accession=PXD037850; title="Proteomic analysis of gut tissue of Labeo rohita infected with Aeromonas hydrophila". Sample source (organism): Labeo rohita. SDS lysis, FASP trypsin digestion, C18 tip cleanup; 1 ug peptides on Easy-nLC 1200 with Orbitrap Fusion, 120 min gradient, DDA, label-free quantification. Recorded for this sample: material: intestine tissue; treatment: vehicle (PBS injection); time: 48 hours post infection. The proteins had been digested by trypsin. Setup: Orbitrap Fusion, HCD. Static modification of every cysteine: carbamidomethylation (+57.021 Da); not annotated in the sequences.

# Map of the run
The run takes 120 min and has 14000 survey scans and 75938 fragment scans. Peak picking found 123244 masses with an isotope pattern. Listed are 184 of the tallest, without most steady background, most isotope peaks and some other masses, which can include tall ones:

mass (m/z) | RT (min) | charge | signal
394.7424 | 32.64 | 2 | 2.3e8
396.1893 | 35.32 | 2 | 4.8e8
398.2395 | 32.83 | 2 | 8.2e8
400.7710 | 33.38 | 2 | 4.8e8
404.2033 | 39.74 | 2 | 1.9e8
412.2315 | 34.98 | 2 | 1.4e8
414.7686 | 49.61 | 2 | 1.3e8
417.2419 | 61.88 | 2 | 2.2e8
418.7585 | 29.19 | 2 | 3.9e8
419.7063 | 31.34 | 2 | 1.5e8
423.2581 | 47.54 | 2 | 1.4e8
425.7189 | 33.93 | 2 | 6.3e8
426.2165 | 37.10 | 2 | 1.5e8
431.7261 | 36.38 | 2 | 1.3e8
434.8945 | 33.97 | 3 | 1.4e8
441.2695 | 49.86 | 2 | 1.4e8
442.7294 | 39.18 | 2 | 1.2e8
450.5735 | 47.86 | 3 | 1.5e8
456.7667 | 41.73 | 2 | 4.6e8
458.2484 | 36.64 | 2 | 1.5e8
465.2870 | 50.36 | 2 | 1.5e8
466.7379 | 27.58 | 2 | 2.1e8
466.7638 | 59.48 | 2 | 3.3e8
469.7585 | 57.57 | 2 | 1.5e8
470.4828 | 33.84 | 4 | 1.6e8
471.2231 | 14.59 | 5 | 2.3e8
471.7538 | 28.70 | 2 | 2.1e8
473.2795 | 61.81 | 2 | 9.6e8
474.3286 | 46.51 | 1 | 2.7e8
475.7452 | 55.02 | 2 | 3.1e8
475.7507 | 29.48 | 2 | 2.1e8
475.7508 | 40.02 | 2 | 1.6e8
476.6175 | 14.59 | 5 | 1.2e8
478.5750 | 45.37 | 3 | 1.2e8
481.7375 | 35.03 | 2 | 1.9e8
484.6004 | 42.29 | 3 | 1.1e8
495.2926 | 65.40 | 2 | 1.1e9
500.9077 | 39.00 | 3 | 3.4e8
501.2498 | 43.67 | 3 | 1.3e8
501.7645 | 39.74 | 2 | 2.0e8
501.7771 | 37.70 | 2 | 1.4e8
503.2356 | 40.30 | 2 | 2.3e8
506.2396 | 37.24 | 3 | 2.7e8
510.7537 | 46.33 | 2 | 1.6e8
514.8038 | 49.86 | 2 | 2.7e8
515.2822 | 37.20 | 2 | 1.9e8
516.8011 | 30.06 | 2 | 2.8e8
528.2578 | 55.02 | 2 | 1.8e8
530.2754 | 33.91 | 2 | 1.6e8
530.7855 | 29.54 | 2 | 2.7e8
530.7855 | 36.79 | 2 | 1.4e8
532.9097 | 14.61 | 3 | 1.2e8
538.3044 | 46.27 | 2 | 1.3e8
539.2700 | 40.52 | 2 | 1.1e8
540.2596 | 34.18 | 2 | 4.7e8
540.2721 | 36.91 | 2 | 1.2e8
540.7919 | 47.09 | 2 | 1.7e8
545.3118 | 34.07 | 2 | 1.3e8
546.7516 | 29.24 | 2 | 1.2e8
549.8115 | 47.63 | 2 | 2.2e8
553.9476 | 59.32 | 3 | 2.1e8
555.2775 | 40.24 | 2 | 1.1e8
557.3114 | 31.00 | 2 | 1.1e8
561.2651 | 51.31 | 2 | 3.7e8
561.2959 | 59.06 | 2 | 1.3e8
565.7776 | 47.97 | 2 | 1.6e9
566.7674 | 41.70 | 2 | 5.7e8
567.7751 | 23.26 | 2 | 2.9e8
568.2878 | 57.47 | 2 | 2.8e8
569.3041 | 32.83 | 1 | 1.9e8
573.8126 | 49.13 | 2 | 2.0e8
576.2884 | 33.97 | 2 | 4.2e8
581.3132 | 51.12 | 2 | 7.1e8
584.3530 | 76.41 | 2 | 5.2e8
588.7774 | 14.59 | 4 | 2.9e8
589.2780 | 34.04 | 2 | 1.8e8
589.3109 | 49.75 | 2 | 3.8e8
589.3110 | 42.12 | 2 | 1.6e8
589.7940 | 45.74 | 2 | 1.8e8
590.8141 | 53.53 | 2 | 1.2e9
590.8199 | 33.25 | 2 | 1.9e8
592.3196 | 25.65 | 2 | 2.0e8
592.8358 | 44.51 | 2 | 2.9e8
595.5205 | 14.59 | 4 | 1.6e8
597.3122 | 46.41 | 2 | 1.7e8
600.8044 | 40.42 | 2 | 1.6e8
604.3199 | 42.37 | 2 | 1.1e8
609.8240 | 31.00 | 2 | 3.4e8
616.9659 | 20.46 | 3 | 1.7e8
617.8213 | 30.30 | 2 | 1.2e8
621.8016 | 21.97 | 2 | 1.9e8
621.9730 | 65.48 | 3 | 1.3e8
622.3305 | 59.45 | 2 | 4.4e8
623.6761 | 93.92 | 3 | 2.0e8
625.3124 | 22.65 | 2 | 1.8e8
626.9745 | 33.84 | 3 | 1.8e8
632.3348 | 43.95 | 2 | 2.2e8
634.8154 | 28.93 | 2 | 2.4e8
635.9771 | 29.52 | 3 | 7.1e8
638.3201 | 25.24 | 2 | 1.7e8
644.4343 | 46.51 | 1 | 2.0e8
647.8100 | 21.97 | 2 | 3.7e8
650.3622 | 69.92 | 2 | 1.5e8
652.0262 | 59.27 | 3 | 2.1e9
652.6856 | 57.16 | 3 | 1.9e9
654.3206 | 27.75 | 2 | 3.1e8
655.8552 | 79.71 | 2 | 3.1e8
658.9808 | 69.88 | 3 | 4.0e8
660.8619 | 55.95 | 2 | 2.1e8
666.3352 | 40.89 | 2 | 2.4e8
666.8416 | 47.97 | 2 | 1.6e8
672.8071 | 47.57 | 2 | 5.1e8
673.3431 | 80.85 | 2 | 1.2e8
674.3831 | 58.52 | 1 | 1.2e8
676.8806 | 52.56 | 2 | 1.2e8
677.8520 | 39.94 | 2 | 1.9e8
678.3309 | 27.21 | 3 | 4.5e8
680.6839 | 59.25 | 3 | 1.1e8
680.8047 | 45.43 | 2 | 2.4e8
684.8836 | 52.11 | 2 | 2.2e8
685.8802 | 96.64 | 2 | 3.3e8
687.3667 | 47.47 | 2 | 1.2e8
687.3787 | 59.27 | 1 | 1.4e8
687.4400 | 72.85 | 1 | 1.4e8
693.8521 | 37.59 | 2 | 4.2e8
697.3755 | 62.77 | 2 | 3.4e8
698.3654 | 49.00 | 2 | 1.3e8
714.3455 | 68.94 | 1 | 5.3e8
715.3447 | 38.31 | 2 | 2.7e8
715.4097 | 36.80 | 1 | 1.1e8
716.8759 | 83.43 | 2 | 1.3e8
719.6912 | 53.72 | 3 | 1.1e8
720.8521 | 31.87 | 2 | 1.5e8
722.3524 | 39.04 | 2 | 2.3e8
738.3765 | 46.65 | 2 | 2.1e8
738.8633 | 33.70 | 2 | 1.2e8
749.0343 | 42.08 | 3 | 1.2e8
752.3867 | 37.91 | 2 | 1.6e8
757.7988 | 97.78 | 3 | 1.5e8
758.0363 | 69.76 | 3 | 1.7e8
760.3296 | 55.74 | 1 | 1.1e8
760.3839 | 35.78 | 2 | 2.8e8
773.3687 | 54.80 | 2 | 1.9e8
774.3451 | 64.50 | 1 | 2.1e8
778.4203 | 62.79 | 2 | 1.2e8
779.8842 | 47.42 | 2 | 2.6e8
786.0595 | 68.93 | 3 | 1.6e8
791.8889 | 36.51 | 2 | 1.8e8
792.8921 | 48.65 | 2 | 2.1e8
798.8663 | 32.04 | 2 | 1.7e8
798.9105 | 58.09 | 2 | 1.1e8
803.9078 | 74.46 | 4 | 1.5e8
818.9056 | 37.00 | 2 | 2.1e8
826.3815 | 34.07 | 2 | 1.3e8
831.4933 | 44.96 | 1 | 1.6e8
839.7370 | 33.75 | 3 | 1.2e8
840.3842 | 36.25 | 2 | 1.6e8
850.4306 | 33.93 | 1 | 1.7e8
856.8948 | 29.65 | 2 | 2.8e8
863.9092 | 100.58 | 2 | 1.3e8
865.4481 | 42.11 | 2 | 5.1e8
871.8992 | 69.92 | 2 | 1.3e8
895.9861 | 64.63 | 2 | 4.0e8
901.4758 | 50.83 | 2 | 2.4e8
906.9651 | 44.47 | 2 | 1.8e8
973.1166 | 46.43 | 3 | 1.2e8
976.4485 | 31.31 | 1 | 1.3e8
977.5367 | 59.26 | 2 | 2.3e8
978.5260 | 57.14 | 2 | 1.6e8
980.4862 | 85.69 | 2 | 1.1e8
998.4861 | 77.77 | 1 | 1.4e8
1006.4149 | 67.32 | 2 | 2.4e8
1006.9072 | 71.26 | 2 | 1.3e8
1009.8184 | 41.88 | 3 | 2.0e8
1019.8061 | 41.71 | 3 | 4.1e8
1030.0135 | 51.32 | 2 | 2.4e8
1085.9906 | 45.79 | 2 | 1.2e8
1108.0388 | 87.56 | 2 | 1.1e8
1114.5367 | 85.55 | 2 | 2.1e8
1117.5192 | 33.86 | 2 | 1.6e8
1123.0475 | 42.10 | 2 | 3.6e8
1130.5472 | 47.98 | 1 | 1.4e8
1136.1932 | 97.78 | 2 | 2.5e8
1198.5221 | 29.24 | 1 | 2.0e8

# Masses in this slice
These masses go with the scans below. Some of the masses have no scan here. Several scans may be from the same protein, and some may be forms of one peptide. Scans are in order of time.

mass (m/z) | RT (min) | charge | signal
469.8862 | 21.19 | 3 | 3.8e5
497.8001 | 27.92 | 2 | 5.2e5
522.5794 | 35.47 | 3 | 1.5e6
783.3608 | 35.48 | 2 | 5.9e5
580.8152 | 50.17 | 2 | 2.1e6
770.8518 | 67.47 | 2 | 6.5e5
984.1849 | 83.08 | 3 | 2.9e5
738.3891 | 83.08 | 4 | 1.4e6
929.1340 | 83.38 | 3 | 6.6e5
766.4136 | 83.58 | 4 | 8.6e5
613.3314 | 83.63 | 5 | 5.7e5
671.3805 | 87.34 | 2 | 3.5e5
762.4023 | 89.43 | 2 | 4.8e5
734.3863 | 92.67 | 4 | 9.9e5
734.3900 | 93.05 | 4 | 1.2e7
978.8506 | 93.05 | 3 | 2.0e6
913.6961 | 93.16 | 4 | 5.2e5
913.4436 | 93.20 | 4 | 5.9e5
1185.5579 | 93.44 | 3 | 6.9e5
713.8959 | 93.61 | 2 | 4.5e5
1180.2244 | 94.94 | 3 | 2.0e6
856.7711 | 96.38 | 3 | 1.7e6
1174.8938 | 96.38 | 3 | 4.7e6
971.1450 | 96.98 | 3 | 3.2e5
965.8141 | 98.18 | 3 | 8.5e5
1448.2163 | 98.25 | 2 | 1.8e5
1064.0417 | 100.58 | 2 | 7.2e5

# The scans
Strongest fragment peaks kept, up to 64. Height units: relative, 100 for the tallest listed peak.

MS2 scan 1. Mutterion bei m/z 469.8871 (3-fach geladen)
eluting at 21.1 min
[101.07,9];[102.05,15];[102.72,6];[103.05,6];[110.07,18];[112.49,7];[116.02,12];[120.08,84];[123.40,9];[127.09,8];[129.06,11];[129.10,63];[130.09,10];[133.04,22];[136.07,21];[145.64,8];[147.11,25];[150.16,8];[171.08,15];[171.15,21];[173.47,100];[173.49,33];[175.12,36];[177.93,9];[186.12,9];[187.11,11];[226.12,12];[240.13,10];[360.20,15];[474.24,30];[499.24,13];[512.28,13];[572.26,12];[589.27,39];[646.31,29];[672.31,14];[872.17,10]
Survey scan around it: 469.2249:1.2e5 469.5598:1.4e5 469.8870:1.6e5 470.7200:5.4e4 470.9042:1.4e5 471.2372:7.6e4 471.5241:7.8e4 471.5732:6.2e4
Candidate sequences:
1. KGPTQCFDNNAR | confident
Annotation:
immonium Q 101.07
immonium F 120.08
immonium C(cam) 133.04
y1 175.12
b2 186.12
y3 360.20
y4 474.24
b5 512.28
y5 589.27
b6 672.31

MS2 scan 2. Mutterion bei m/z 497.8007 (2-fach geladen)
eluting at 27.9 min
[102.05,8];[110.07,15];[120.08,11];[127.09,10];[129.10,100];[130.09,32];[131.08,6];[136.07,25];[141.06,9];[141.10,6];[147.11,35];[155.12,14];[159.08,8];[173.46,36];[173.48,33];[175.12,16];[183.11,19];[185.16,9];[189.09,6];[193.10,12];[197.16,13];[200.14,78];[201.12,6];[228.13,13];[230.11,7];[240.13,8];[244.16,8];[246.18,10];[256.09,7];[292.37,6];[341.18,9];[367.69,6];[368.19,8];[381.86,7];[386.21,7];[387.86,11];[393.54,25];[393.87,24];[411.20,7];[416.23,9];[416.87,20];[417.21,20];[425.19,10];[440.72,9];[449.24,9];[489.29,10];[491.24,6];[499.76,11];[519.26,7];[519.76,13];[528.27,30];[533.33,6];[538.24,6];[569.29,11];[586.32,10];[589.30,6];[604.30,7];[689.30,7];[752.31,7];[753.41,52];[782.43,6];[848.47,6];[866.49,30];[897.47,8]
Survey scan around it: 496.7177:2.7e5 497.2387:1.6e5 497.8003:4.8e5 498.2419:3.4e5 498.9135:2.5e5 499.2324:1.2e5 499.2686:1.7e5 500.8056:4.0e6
Candidate sequences:
1. KLGYVTSVK | confident
Annotation:
y1-18 129.10
y1-17 130.09
immonium Y 136.07
y1 147.11
y2 246.18
b8-17^2 416.23
precursor-17^2 489.29
y5 533.33
y7 753.41
b8 848.47
y8 866.49

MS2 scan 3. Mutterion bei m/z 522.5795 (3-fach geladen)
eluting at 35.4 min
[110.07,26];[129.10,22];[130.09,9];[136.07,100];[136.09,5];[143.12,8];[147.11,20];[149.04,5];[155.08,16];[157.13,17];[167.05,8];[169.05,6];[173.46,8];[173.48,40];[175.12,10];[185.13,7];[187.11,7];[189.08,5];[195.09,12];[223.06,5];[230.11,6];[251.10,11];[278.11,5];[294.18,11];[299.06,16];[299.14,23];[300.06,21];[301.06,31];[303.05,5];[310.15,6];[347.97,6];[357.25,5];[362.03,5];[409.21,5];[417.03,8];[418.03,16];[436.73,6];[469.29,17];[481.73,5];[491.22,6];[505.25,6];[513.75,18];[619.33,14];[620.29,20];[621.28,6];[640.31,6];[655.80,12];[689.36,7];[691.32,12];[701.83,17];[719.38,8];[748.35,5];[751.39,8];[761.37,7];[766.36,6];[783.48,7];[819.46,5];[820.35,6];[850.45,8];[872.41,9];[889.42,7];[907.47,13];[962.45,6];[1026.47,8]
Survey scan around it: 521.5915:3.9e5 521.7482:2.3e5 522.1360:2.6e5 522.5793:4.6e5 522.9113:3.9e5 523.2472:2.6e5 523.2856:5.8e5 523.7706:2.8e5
Candidate sequences:
1. YYNVHQGDEEALK | probable
Annotation:
immonium H 110.07
y1-18 129.10
y1-17 130.09
immonium Y 136.07
y1 147.11
a2 299.14
y9^2 513.75
y12^2 701.83
y7 761.37
y8-17 872.41
y8 889.42
y9 1026.47

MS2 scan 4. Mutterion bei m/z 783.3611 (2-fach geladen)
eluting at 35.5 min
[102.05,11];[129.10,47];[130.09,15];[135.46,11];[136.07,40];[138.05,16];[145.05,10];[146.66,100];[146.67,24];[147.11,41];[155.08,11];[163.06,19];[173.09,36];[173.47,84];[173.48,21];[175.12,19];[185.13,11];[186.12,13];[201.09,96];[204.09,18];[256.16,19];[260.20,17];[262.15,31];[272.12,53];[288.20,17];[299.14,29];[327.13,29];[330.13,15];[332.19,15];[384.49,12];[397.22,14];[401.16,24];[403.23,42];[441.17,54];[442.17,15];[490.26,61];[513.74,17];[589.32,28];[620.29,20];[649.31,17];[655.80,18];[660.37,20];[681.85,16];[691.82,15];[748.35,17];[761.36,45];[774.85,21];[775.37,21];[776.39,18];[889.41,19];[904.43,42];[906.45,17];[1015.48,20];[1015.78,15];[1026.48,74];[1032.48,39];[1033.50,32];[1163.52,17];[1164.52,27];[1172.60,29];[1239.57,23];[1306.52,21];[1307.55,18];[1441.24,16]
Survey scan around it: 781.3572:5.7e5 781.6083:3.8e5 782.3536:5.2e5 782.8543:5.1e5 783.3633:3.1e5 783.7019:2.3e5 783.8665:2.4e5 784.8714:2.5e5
Same neutral mass as scan 3, in a different charge state and at about the same time. The peaks in common include scan 3's y1, y7, y8, y9 and y9^2.
Candidate sequences:
1. YYNVHQGDEEALK | probable
Annotation:
immonium E 102.05
y1-18 129.10
y1-17 130.09
immonium Y 136.07
y1 147.11
y2 260.20
a2 299.14
b2 327.13
int EEA 330.13
b3 441.17
y9^2 513.74
y5 589.32
y11^2 620.29
y7 761.36
precursor-17^2 774.85
y8 889.41
y9 1026.48
y11 1239.57
b11 1306.52
Likely co-fragmented peptide: AEAEMQEDAVSAGQK (2+), giving b2 201.09, b3 272.12, y3 332.19, b4 401.16, y4 403.23, y5 490.26, y9 904.43, y10 1032.48, y11 1163.52

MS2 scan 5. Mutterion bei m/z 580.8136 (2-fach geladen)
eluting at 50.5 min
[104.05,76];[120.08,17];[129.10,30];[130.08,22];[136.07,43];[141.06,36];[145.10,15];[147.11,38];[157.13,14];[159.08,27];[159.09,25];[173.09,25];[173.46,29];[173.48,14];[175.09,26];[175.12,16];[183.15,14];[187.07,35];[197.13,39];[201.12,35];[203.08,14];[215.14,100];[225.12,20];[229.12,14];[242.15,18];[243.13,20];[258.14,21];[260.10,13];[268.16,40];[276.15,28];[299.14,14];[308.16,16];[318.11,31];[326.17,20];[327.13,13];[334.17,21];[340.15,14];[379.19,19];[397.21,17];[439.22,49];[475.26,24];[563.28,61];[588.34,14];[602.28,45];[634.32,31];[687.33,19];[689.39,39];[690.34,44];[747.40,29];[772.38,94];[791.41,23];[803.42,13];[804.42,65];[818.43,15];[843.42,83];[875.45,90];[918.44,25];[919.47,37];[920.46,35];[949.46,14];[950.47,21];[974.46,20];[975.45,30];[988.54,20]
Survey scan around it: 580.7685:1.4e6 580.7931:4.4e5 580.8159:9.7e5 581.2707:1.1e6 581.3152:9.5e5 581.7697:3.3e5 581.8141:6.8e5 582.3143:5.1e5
Candidate sequences:
1. ATIADTITQAR | probable
Annotation:
a2 145.10
b2 173.09
y1 175.12
b3-18 268.16
y4 475.26
y5 588.34
y6 689.39
y7 804.42
y8 875.45
y9 988.54
Likely co-fragmented peptide: EITALAPSTMK (2+), giving y1 147.11, b2 243.13, y5 563.28, y6 634.32, y7 747.40, y8 818.43

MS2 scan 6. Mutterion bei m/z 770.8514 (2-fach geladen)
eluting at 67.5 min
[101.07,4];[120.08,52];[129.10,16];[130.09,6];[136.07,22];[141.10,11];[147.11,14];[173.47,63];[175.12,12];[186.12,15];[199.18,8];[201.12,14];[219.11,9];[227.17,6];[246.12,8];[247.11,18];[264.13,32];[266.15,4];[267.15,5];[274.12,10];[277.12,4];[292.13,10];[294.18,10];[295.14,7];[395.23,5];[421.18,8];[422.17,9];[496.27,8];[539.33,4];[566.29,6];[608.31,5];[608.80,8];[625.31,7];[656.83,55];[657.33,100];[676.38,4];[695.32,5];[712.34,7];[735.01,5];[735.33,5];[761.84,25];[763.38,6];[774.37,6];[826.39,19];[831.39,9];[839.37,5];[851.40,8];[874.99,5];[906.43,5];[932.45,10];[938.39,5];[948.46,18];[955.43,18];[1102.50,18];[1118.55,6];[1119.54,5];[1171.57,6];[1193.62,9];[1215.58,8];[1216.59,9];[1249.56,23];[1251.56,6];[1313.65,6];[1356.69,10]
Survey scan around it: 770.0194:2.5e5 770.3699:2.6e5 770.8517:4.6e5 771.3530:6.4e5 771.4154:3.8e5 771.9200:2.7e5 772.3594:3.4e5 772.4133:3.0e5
Candidate sequences:
1. QYFFENSETTFK | confident
Annotation:
a1 101.07
immonium F 120.08
y1-18 129.10
y1-17 130.09
immonium Y 136.07
y1 147.11
a2 264.13
b2-18 274.12
b2 292.13
y2 294.18
y3 395.23
b3-18 421.18
b3-17 422.17
y4 496.27
y5 625.31
y6-17 695.32
y6 712.34
precursor-18^2 761.84
y7 826.39
y8-17 938.39
y8 955.43
y9 1102.50
y10 1249.56

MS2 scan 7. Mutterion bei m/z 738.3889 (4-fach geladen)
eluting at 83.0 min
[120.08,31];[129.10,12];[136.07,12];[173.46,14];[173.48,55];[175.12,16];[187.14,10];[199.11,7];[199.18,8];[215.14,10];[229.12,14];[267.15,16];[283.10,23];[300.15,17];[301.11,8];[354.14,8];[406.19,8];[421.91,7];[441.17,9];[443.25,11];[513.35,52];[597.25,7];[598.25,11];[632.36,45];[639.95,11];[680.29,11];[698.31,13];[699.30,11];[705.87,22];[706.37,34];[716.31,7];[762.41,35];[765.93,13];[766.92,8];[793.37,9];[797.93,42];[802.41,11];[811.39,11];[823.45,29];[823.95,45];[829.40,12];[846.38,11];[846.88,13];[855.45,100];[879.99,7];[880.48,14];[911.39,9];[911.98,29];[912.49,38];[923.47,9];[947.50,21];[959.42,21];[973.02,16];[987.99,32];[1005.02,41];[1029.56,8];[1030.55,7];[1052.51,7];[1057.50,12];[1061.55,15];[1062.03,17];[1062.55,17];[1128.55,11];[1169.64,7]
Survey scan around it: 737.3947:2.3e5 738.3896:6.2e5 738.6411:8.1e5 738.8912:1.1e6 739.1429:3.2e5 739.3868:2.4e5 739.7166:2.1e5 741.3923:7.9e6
Candidate sequences:
1. EGNASGVTLLDALDAIM(+15.99)PPSRPTDKPLR | probable
Annotation:
y1 175.12
int TL-28 187.14
int PT 199.11
int TL 215.14
int LD 229.12
b3-18 283.10
int LDA 300.15
b3 301.11
b4-18 354.14
y11^3 421.91
b5-18 441.17
int TLLD 443.25
y4 513.35
b7-18 597.25
b7-17 598.25
y11^2 632.36
b8-18 698.31
y12^2 705.87
y12^2 M+1 706.37
b8 716.31
y13^2 762.41
y14-64^2 765.93
y14^2 797.93
b9-18 811.39
y15-64^2 823.45
y15-64^2 M+1 823.95
b9 829.40
y15^2 855.45
y16-64^2 879.99
y16-64^2 M+1 880.48
y16^2 911.98
y16^2 M+1 912.49
y17^2 947.50
y18-64^2 973.02
y18^2 1005.02
b11 1057.50
b12 1128.55

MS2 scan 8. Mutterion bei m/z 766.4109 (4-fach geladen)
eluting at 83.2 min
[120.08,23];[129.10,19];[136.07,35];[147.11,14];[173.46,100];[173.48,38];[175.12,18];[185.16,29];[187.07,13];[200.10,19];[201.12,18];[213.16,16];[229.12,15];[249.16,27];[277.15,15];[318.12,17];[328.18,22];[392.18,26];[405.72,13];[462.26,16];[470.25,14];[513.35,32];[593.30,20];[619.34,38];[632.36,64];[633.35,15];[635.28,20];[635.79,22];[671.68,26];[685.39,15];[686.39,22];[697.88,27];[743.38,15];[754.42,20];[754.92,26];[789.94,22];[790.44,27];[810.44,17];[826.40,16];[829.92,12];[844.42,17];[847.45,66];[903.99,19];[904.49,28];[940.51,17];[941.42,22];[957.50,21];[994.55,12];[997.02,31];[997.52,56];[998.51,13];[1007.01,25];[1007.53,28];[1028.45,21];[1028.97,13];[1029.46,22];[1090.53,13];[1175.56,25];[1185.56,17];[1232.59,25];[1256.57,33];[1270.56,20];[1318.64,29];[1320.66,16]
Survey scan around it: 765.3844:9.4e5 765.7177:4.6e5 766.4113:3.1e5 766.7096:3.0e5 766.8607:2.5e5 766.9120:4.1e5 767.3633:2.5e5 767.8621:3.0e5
Against scan 7, the neutral mass is about 112.09 Da heavier. The peaks in common include scan 7's y1, y4 and y11^2.
Candidate sequences:
1. KEGNASGVTLLDALDAIMPPSRPTDKPLR | confident
Annotation:
y1 175.12
b10-18^2 470.25
y4 513.35
b12^2 593.30
y11^2 632.36
y12^2 697.88
b8 743.38
y13^2 754.42
y13^2 M+1 754.92
y14^2 789.94
y14^2 M+1 790.44
b9-18 826.40
b9 844.42
y15^2 847.45
y16^2 903.99
y16^2 M+1 904.49
b10 957.50
y18^2 997.02
b20^2 997.52

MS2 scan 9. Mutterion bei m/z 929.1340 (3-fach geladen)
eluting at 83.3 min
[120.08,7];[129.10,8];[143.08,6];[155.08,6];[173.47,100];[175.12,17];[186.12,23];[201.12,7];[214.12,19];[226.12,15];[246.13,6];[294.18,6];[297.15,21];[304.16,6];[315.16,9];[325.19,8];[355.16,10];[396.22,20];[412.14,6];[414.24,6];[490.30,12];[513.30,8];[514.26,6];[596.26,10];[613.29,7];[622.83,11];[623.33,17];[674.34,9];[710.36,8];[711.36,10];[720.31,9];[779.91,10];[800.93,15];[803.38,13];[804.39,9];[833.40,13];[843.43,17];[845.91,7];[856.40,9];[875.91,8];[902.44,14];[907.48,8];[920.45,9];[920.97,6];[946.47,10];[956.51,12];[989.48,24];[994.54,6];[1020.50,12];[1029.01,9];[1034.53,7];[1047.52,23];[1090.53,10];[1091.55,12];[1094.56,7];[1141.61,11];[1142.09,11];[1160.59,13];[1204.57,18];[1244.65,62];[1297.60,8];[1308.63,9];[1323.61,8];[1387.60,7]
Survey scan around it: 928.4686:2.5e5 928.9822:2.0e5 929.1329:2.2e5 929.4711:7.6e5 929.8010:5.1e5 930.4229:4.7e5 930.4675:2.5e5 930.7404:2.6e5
Candidate sequences:
1. NVTVVDTPGLLNTDAANTSVEQELER | probable
Annotation:
y1 175.12
a2 186.12
b2 214.12
b3-18 297.15
y2 304.16
b3 315.16
b4-18 396.22
b4 414.24
b5 513.30
y5 674.34
b7-18 711.36
y6 803.38
y8 989.48
y19-17^2 1020.50
y19^2 1029.01
y9 1090.53
y10 1204.57

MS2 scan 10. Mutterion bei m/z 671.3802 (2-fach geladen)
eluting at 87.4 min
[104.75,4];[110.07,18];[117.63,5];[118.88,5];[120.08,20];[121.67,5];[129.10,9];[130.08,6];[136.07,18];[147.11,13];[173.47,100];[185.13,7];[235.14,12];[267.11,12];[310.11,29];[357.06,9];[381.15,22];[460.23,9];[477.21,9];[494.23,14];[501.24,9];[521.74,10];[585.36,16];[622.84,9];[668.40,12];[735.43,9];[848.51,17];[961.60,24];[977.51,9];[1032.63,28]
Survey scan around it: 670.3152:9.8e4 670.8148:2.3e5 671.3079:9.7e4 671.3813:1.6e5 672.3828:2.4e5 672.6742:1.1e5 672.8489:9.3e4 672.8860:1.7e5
Candidate sequences:
1. (+43.01)-EHALLAFTLGVK | probable
Annotation:
immonium H 110.07
immonium F 120.08
y1-18 129.10
y1-17 130.08
y1 147.11
int AL 185.13
b2 310.11
b3 381.15
b4 494.23
y11^2 585.36
y7 735.43
y8 848.51
y9 961.60
y10 1032.63

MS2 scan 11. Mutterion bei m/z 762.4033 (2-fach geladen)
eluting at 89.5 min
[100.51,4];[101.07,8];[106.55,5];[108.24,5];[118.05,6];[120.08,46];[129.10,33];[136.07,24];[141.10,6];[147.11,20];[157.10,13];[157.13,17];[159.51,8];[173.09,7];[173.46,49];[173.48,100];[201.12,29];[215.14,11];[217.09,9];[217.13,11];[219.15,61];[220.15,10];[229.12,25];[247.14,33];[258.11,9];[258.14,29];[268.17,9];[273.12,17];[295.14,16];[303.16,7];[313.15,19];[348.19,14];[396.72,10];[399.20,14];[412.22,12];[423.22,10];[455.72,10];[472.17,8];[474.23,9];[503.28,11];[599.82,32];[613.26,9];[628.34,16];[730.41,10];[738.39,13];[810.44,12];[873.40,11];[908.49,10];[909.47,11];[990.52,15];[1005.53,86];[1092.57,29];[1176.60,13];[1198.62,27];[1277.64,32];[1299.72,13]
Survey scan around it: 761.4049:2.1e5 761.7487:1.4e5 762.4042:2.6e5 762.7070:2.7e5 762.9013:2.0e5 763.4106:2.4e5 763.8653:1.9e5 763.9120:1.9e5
Candidate sequences:
1. FVTGNPGLMALFEK | confident
Annotation:
immonium F 120.08
y1-18 129.10
y1 147.11
a2 219.15
b2 247.14
y2-18 258.14
int PGL 268.17
int TGN 273.12
b3 348.19
int PGLM 399.20
y3 423.22
y9^2 503.28
y6 738.39
y8 908.49
y9 1005.53
y11 1176.60
y12 1277.64

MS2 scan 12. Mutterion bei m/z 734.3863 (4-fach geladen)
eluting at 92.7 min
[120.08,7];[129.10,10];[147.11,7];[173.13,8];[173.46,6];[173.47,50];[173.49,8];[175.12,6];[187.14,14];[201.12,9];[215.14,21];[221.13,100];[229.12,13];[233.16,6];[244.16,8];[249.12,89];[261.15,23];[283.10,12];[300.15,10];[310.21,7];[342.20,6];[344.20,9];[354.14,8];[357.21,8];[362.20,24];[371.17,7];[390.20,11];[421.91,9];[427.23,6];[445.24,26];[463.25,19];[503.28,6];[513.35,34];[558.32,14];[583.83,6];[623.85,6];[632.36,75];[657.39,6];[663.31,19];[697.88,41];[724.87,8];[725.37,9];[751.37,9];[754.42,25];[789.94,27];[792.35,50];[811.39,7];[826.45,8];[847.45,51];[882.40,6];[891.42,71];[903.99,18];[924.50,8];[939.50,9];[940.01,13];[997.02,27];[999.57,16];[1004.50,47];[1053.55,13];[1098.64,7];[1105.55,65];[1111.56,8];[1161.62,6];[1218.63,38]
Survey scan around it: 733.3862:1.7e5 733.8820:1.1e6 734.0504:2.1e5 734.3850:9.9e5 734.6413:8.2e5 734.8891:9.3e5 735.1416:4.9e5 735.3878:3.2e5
Against scan 7, this peptide measures about 16.01 Da lighter. The peaks in common include that scan's y1, y4, y11^2 and y11^3. Shifted by that mass, divided by the ion's charge: scan 7's y12^2 to 697.88, y13^2 to 754.42, y14^2 to 789.94, y15^2 to 847.45, y16^2 to 903.99.
Candidate sequences:
1. EGNASGVTLLDALDAIMPPSRPTDKPLR | probable
Annotation:
y1 175.12
b3-18 283.10
int LDA 300.15
int LLD 342.20
b4-18 354.14
y11^3 421.91
y13^3 503.28
y4 513.35
y10^2 583.83
y11-17^2 623.85
y11^2 632.36
y12^2 697.88
y13^2 754.42
y14^2 789.94
b9-18 811.39
y15^2 847.45
y16^2 903.99
y18^2 997.02
y19^2 1053.55
Likely co-fragmented peptide: TFLTLVECLENK (2+), giving y1 147.11, b2 249.12, y2 261.15, b3 362.20, y3 390.20, b4 463.25, y5 663.31, y6 792.35, y7 891.42, y8 1004.50, y9 1105.55, y10 1218.63

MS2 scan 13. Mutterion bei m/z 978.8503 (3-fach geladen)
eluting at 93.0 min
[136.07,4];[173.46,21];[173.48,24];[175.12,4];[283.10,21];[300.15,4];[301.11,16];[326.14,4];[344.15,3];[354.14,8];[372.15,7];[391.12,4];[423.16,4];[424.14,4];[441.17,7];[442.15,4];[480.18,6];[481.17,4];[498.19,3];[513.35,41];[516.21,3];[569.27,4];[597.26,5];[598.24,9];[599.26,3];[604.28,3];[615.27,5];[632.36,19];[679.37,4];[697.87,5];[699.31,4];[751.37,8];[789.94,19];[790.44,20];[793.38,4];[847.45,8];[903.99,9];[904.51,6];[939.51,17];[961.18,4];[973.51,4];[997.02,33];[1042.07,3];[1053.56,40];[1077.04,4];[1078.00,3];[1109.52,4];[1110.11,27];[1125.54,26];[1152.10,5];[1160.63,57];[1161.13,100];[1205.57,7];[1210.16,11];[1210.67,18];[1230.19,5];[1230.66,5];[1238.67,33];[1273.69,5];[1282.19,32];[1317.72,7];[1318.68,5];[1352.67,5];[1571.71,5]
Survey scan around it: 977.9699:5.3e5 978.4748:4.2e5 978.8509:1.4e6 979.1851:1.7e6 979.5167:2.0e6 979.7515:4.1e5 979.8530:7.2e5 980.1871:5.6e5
The same neutral mass as scan 12, at another charge and at about the same time. Recurring here: scan 12's y4, y11^2, y12^2, y14^2, y15^2, y16^2, y18^2 and y19^2.
Candidate sequences:
1. EGNASGVTLLDALDAIMPPSRPTDKPLR | confident
Annotation:
y1 175.12
b3-18 283.10
int LDA 300.15
b3 301.11
a4 344.15
b4-18 354.14
b4 372.15
b5-18 441.17
b5-17 442.15
b6-18 498.19
y4 513.35
b6 516.21
b7-18 597.26
b7-17 598.24
b7 615.27
y11^2 632.36
y12^2 697.87
y14^2 789.94
y14^2 M+1 790.44
y15^2 847.45
y16^2 903.99
y17^2 939.51
y18^2 997.02
y19^2 1053.56
y20^2 1110.11
y21^2 1160.63
y21^2 M+1 1161.13
y22^2 1210.16
y22^2 M+1 1210.67
y23^2 1238.67
y24-17^2 1273.69
y24^2 1282.19
y25^2 1317.72

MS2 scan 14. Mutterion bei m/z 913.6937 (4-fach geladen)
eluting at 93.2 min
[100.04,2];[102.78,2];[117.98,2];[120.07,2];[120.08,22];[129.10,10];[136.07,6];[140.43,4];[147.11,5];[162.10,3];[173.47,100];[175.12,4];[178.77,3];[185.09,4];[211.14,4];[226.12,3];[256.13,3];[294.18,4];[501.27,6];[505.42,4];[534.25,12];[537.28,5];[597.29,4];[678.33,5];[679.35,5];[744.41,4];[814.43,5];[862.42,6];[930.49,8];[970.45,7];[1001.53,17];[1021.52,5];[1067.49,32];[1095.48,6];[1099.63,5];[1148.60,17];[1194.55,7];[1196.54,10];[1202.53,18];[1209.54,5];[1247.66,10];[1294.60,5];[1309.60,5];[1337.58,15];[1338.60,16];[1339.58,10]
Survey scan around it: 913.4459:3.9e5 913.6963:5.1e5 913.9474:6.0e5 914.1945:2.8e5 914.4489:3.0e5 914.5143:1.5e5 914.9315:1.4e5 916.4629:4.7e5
Candidate sequences:
1. KIGYNPASVAFVPISGWHGDNMLEPSTNMGWFK picked at isotope +1 | probable
Annotation:
immonium F 120.08
y1-18 129.10
immonium Y 136.07
y1 147.11
int PS 185.09
int PI 211.14
int PAS 256.13
y2 294.18
b10^2 501.27
y9^2 534.25
y4 537.28
int PISGWH 678.33
b7 744.41
b9 930.49
y8 970.45
b10 1001.53
y9 1067.49
b11 1148.60
y10 1196.54
y21^2 1202.53
b12 1247.66
y11 1309.60

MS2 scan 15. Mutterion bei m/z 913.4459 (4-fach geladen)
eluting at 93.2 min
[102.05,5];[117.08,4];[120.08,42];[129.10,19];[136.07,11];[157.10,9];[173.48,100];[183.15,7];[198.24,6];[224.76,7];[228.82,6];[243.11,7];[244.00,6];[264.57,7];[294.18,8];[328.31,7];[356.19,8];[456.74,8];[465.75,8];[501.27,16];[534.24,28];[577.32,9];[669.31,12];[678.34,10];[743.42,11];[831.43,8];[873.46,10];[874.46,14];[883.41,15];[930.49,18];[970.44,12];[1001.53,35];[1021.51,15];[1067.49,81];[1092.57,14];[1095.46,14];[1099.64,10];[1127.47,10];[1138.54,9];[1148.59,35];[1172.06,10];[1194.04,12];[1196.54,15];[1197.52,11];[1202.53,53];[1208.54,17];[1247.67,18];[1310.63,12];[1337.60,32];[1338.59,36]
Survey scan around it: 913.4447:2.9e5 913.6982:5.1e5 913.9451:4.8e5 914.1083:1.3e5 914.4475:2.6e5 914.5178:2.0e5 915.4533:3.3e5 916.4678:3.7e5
Candidate sequences:
1. KIGYNPASVAFVPISGWHGDNMLEPSTNMGWFK | probable
Annotation:
immonium E 102.05
immonium F 120.08
y1-18 129.10
immonium Y 136.07
y2 294.18
b9-18^2 456.74
b9^2 465.75
b10^2 501.27
y9^2 534.24
b8 831.43
y7 883.41
b9 930.49
y8 970.44
b10 1001.53
y9 1067.49
b11 1148.59
y21-17^2 1194.04
y10 1196.54
y21^2 1202.53
b12 1247.67

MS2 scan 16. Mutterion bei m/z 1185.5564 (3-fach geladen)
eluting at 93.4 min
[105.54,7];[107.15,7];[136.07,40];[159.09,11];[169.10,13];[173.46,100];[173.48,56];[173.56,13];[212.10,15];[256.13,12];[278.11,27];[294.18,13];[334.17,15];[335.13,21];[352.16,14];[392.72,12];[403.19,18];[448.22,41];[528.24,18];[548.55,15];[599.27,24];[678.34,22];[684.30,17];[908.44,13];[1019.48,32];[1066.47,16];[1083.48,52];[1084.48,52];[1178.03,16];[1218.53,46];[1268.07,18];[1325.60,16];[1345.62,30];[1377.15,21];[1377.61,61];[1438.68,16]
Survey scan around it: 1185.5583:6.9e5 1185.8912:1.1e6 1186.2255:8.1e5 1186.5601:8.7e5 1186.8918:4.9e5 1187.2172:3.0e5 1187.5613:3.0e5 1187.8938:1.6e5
Candidate sequences:
1. IGYNPASVAFVPISGWHGDNM(+15.99)LEPSTNM(+15.99)GWFK | probable
Annotation:
immonium Y 136.07
immonium W 159.09
int PAS 256.13
y2 294.18
b3 334.17
int GYN 335.13
b4 448.22
b5-17 528.24
b6-17 599.27
y9-64 1019.48
y9-17 1066.47
y9 1083.48
y9 M+1 1084.48
y21^2 1218.53
y22^2 1268.07
y11 1325.60
y24^2 1377.15

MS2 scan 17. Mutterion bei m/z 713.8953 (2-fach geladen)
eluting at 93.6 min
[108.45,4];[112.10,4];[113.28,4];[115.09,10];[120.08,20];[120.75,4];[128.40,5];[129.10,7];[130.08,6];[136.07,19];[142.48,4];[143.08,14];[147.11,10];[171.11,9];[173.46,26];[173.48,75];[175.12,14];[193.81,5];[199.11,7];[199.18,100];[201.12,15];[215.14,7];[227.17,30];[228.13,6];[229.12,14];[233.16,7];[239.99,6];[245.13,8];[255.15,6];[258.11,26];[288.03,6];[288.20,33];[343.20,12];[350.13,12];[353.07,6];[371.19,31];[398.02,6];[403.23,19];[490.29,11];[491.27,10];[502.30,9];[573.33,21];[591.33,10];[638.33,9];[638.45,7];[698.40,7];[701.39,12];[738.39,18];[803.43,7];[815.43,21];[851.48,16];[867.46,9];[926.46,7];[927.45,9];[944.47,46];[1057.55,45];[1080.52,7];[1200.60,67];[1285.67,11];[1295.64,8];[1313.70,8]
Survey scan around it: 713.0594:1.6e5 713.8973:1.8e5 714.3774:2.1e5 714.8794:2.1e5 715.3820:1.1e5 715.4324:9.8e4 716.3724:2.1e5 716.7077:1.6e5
Candidate sequences:
1. IISDFLFTTLEK | confident
Annotation:
immonium F 120.08
y1-18 129.10
y1-17 130.08
y1 147.11
a2 199.18
b2 227.17
int SDF 350.13
y4 490.29
y8-17^2 491.27
y5 591.33
y6 738.39
y7 851.48
y10 1200.60

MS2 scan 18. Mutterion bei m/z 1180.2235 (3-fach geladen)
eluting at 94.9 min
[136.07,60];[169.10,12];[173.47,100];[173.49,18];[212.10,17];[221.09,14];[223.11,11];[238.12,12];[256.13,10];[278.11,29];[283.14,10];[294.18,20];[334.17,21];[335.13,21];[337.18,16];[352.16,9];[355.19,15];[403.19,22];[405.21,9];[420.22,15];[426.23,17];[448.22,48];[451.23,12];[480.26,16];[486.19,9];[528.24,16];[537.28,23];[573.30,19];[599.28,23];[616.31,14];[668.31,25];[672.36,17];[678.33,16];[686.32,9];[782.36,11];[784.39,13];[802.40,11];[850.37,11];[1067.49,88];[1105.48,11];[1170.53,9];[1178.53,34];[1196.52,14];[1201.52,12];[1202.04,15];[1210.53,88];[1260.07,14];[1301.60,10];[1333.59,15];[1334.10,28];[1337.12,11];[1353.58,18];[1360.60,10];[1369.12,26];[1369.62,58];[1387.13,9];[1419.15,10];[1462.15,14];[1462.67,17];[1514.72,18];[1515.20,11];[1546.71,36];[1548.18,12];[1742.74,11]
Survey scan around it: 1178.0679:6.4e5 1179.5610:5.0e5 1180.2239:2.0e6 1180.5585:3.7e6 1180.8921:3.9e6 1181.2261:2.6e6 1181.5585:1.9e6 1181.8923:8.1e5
Compared with scan 16, this peptide measures about 16.00 Da lighter. Recurring here: scan 16's b3, b4 and y2. Shifted by that mass, divided by the ion's charge: that scan's y9 to 1067.49, y21^2 to 1210.53, y22^2 to 1260.07, y24^2 to 1369.12.
Candidate sequences:
1. IGYNPASVAFVPISGWHGDNM(+15.99)LEPSTNMGWFK | probable
Annotation:
immonium Y 136.07
int PA 169.10
int NP 212.10
int GY 221.09
int PAS-18 238.12
int PAS 256.13
int YN 278.11
int NPA 283.14
y2 294.18
b3 334.17
int GYN 335.13
int PASV 355.19
int SVAF 405.21
a4 420.22
int PASVA 426.23
b4 448.22
y3 480.26
b5-17 528.24
y4 537.28
int PASVAF 573.30
b6-17 599.28
b6 616.31
y5 668.31
int PISGWH 678.33
b7-17 686.32
y6 782.36
b8-18 784.39
b8 802.40
y9 1067.49
y19^2 1105.48
y10-18 1178.53
y10 1196.52
y21-18^2 1201.52
y21-17^2 1202.04
y21^2 1210.53
y22^2 1260.07
y23-64^2 1301.60
y23^2 1333.59
y23^2 M+1 1334.10
y24-64^2 1337.12
y24-17^2 1360.60
y24^2 1369.12
y24^2 M+1 1369.62
y26^2 1462.15
y15 1742.74

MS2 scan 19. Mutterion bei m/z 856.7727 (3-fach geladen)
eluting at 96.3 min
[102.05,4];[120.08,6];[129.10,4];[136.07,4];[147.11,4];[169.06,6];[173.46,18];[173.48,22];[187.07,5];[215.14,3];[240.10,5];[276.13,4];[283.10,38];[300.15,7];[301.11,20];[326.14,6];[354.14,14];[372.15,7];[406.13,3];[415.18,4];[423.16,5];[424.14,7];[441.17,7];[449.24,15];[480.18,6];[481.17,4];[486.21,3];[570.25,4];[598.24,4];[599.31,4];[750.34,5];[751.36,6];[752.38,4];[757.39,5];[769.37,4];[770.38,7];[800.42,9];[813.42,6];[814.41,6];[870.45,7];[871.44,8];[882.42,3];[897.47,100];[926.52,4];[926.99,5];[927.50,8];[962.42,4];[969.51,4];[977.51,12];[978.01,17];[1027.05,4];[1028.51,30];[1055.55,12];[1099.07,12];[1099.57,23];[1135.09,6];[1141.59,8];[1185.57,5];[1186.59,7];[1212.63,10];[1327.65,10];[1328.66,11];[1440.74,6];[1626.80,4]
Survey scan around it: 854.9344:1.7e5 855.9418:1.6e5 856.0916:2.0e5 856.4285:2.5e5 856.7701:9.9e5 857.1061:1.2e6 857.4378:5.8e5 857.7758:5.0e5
Compared with scan 13, this peptide measures about 366.23 Da lighter. The peaks in common include scan 13's b3 and b4. Shifted by that mass, divided by the ion's charge: scan 13's y4 to 147.11 (y1 here), y11^2 to 449.24 (y8^2 here), y19^2 to 870.45 (y16^2 here), y20^2 to 926.99 (y17^2 here), y21^2 to 977.51 (y18^2 here).
Candidate sequences:
1. EGNASGVTLLDALDAIMPPSRPTDK | confident
Annotation:
a1 102.05
y1-18 129.10
y1 147.11
b2-18 169.06
b2 187.07
int TL 215.14
b3-18 283.10
int LDA 300.15
b3 301.11
b4-18 354.14
b4 372.15
int DALD 415.18
b5-18 441.17
y8^2 449.24
b7-17 598.24
y5-17 599.31
y7 800.42
y16^2 870.45
y8 897.47
y17^2 926.99
y17^2 M+1 927.50
y18^2 977.51
y18^2 M+1 978.01
y19^2 1027.05
y9 1028.51
y20^2 1055.55
y21^2 1099.07
y21^2 M+1 1099.57
y10 1141.59
y11 1212.63
y12 1327.65
y12 M+1 1328.66
y13 1440.74
y15 1626.80

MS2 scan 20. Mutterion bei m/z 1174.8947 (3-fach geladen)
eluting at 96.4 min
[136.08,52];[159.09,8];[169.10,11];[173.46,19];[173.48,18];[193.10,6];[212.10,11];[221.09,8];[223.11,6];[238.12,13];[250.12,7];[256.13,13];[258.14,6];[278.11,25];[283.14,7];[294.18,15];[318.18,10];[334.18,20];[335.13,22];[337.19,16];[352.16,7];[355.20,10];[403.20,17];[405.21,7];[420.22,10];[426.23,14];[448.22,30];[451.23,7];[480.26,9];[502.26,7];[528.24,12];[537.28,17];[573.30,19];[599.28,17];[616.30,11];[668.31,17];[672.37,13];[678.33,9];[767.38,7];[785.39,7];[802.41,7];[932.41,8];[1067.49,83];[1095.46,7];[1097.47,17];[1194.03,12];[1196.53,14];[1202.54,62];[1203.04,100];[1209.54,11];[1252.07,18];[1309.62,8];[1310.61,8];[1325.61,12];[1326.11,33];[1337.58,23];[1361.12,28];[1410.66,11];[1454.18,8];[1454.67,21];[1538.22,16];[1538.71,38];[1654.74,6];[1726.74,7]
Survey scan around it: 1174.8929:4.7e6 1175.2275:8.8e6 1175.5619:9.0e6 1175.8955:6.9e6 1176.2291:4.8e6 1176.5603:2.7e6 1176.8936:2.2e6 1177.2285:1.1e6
Compared with scan 18, this peptide measures about 15.99 Da lighter. Shared peaks include that scan's b4, b6, b8, y2, y3, y4, y9 and y10. Moved by the same mass, divided by the ion's charge: that scan's y15 to 1726.74, y19^2 to 1097.47, y21^2 to 1202.54, y22^2 to 1252.07, y23^2 to 1325.61.
Candidate sequences:
1. IGYNPASVAFVPISGWHGDNMLEPSTNMGWFK | confident
Annotation:
immonium Y 136.08
immonium W 159.09
int PA 169.10
int GY-28 193.10
int NP 212.10
int GY 221.09
int PAS-18 238.12
int YN-28 250.12
int PAS 256.13
int ASV 258.14
int YN 278.11
int NPA 283.14
y2 294.18
int VAF 318.18
b3 334.18
int GYN 335.13
int PASV 355.20
int SVAF 405.21
a4 420.22
int PASVA 426.23
b4 448.22
y3 480.26
b5-17 528.24
y4 537.28
int PASVAF 573.30
b6-17 599.28
b6 616.30
int PISGWH 678.33
b8 802.41
y16^2 932.41
y9 1067.49
y19^2 1097.47
y21-17^2 1194.03
y10 1196.53
y21^2 1202.54
y21^2 M+1 1203.04
y22^2 1252.07
y11 1309.62
y23^2 1325.61
y23^2 M+1 1326.11
y24^2 1361.12
y25^2 1410.66
y26^2 1454.18
y26^2 M+1 1454.67
y28^2 1538.22
y28^2 M+1 1538.71
y15 1726.74

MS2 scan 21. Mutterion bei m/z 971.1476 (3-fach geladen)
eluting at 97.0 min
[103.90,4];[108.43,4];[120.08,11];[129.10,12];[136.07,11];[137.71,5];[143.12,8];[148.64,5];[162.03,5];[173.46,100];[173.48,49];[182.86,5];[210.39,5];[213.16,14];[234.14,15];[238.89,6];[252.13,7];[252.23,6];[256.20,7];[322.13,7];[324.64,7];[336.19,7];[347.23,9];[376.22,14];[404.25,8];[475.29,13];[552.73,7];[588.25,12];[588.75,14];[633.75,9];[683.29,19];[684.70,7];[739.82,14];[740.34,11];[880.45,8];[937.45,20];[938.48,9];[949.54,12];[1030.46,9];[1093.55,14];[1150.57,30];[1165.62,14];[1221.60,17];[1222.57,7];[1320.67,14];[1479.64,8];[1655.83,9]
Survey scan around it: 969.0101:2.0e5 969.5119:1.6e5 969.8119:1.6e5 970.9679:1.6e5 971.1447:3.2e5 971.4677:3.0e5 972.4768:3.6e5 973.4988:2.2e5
Candidate sequences:
1. NM(+15.99)ITGTSQADCAVLIVAGGVGEFEAGISK | probable
Annotation:
immonium F 120.08
y1-18 129.10
y2 234.14
y3 347.23
y4 404.25
y5 475.29
y8 880.45
y9 937.45
y11 1093.55
y12 1150.57
y13 1221.60
y14 1320.67

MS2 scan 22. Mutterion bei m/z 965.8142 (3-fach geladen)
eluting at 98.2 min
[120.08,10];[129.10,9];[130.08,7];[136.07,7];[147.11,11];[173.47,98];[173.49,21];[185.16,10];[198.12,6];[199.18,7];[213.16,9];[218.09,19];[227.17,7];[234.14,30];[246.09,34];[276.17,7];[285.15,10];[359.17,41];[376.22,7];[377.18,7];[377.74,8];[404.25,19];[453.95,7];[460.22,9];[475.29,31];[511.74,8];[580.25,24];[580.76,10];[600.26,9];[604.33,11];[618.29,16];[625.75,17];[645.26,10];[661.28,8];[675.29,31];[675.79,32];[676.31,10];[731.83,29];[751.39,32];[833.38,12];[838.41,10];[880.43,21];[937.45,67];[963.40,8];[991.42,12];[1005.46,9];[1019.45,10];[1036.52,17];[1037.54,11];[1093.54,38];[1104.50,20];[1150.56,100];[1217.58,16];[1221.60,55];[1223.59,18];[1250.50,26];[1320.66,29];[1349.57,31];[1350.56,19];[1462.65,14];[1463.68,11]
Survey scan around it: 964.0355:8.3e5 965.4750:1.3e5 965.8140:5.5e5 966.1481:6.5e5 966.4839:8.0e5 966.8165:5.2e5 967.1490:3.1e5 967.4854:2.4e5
Against scan 21, this peptide measures about 16.00 Da lighter. The peaks in common include scan 21's y4, y5, y8, y9, y11, y12, y13 and y14.
Candidate sequences:
1. NMITGTSQADCAVLIVAGGVGEFEAGISK | confident
Annotation:
immonium F 120.08
y1-18 129.10
y1-17 130.08
y1 147.11
int VL-28 185.16
int LI-28 199.18
int VL 213.16
a2 218.09
int LI 227.17
y2 234.14
b2 246.09
int VAGG 285.15
b3 359.17
y4 404.25
b4 460.22
y5 475.29
y6 604.33
b6 618.29
y7 751.39
b8 833.38
y8 880.43
y9 937.45
b10 1019.45
y10 1036.52
y11 1093.54
y12 1150.56
y13 1221.60
b12 1250.50
y14 1320.66
b13 1349.57
b14 1462.65

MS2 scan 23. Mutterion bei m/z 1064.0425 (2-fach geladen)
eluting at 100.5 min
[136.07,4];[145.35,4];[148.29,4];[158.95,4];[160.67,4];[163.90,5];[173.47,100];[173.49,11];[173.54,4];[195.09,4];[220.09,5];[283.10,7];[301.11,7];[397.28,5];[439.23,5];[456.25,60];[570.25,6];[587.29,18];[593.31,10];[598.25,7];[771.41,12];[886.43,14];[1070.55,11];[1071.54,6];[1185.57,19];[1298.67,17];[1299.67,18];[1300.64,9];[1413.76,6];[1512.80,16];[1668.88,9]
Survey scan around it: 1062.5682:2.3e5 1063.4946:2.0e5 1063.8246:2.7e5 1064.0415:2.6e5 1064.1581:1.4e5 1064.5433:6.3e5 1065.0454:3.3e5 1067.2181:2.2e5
Compared with scan 19, the neutral mass is about 441.23 Da lighter. Shared peaks include that scan's b3. Shifted by that mass: scan 19's y8 to 456.25 (y4 here), y9 to 587.29 (y5 here), y11 to 771.41 (y7 here), y12 to 886.43 (y8 here), y15 to 1185.57 (y11 here).
Candidate sequences:
1. EGNASGVTLLDALDAIMPPSR | confident
Annotation:
b3-18 283.10
b3 301.11
y4-17 439.23
y4 456.25
y5-17 570.25
y5 587.29
y11^2 593.31
b7-17 598.25
y7 771.41
y8 886.43
y10 1070.55
y11 1185.57
y12 1298.67
y12 M+1 1299.67
y14 1512.80
y16 1668.88

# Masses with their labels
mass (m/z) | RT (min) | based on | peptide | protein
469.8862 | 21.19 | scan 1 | KGPTQCFDNNAR | Voltage-dependent calcium channel subunit alpha-2 delta-1-like isoform X1 (A0A498M9S6)
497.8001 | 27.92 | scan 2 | KLGYVTSVK | Cathepsin S (A0ABQ8LXM0)
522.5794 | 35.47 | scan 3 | YYNVHQGDEEALK | Cathepsin S (A0ABQ8LXM0)
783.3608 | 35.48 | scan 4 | YYNVHQGDEEALK | Cathepsin S (A0ABQ8LXM0)
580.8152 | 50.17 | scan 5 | ATIADTITQAR | Voltage-dependent calcium channel subunit alpha-2 delta-1-like isoform X1 (A0A498M9S6)
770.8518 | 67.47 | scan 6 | QYFFENSETTFK | Voltage-dependent calcium channel subunit alpha-2 delta-1-like isoform X1 (A0A498M9S6)
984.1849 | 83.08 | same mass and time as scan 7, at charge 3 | EGNASGVTLLDALDAIM(+15.99)PPSRPTDKPLR | Elongation factor 1-alpha (A0A498N372)
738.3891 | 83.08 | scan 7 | EGNASGVTLLDALDAIM(+15.99)PPSRPTDKPLR | Elongation factor 1-alpha (A0A498N372)
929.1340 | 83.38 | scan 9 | NVTVVDTPGLLNTDAANTSVEQELER | GTPase IMAP family member 8 (A0ABQ8MZR5)
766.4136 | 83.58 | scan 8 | KEGNASGVTLLDALDAIMPPSRPTDKPLR | Elongation factor 1-alpha (A0A498N372)
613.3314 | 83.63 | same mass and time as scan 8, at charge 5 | KEGNASGVTLLDALDAIMPPSRPTDKPLR | Elongation factor 1-alpha (A0A498N372)
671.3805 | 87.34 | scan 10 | (+43.01)-EHALLAFTLGVK | Elongation factor 1-alpha (A0A498N372)
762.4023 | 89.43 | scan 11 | FVTGNPGLMALFEK | GTPase IMAP family member 8 (A0ABQ8MZR5)
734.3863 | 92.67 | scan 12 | EGNASGVTLLDALDAIMPPSRPTDKPLR | Elongation factor 1-alpha (A0A498N372)
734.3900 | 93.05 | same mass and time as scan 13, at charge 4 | EGNASGVTLLDALDAIMPPSRPTDKPLR | Elongation factor 1-alpha (A0A498N372)
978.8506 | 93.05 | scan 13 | EGNASGVTLLDALDAIMPPSRPTDKPLR | Elongation factor 1-alpha (A0A498N372)
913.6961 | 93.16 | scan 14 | KIGYNPASVAFVPISGWHGDNMLEPSTNMGWFK picked at isotope +1 | Elongation factor 1-alpha (A0A498N372)
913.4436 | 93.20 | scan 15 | KIGYNPASVAFVPISGWHGDNMLEPSTNMGWFK | Elongation factor 1-alpha (A0A498N372)
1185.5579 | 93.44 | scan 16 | IGYNPASVAFVPISGWHGDNM(+15.99)LEPSTNM(+15.99)GWFK | Elongation factor 1-alpha (A0A498N372)
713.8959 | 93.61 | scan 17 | IISDFLFTTLEK | GTPase IMAP family member 8 (A0ABQ8MZR5)
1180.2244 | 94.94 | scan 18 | IGYNPASVAFVPISGWHGDNM(+15.99)LEPSTNMGWFK | Elongation factor 1-alpha (A0A498N372)
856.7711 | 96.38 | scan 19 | EGNASGVTLLDALDAIMPPSRPTDK | Elongation factor 1-alpha (A0A498N372)
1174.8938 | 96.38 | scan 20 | IGYNPASVAFVPISGWHGDNMLEPSTNMGWFK | Elongation factor 1-alpha (A0A498N372)
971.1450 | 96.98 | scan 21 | NM(+15.99)ITGTSQADCAVLIVAGGVGEFEAGISK | Elongation factor 1-alpha (A0A498N372)
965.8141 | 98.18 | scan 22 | NMITGTSQADCAVLIVAGGVGEFEAGISK | Elongation factor 1-alpha (A0A498N372)
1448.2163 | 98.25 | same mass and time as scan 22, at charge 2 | NMITGTSQADCAVLIVAGGVGEFEAGISK | Elongation factor 1-alpha (A0A498N372)
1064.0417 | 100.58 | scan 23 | EGNASGVTLLDALDAIMPPSR | Elongation factor 1-alpha (A0A498N372)

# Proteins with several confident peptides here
- Scans 1, 5 and 6: 3 peptides of Voltage-dependent calcium channel subunit alpha-2 delta-1-like isoform X1 (ROHU_026655, A0A498M9S6). These scans cover residues 554-564, 859-870 and 938-949 of its 964 residues.
- Scans 2, 3 and 4: 2 peptides of Cathepsin S (H4Q32_017505, A0ABQ8LXM0). These scans cover residues 125-133 and 869-881 of its 1949 residues.
- Scans 7, 8, 10, 12, 13, 14, 15, 16, 18, 19, 20, 21, 22 and 23: 8 peptides of Elongation factor 1-alpha (ROHU_020751, A0A498N372). These scans cover residues 101-129, 135-146, 180-212 and 219-247 of its 462 residues.
- Scans 9, 11 and 17: 3 peptides of GTPase IMAP family member 8 (H4Q32_005035, A0ABQ8MZR5). These scans cover residues 295-320, 628-641 and 749-760 of its 770 residues.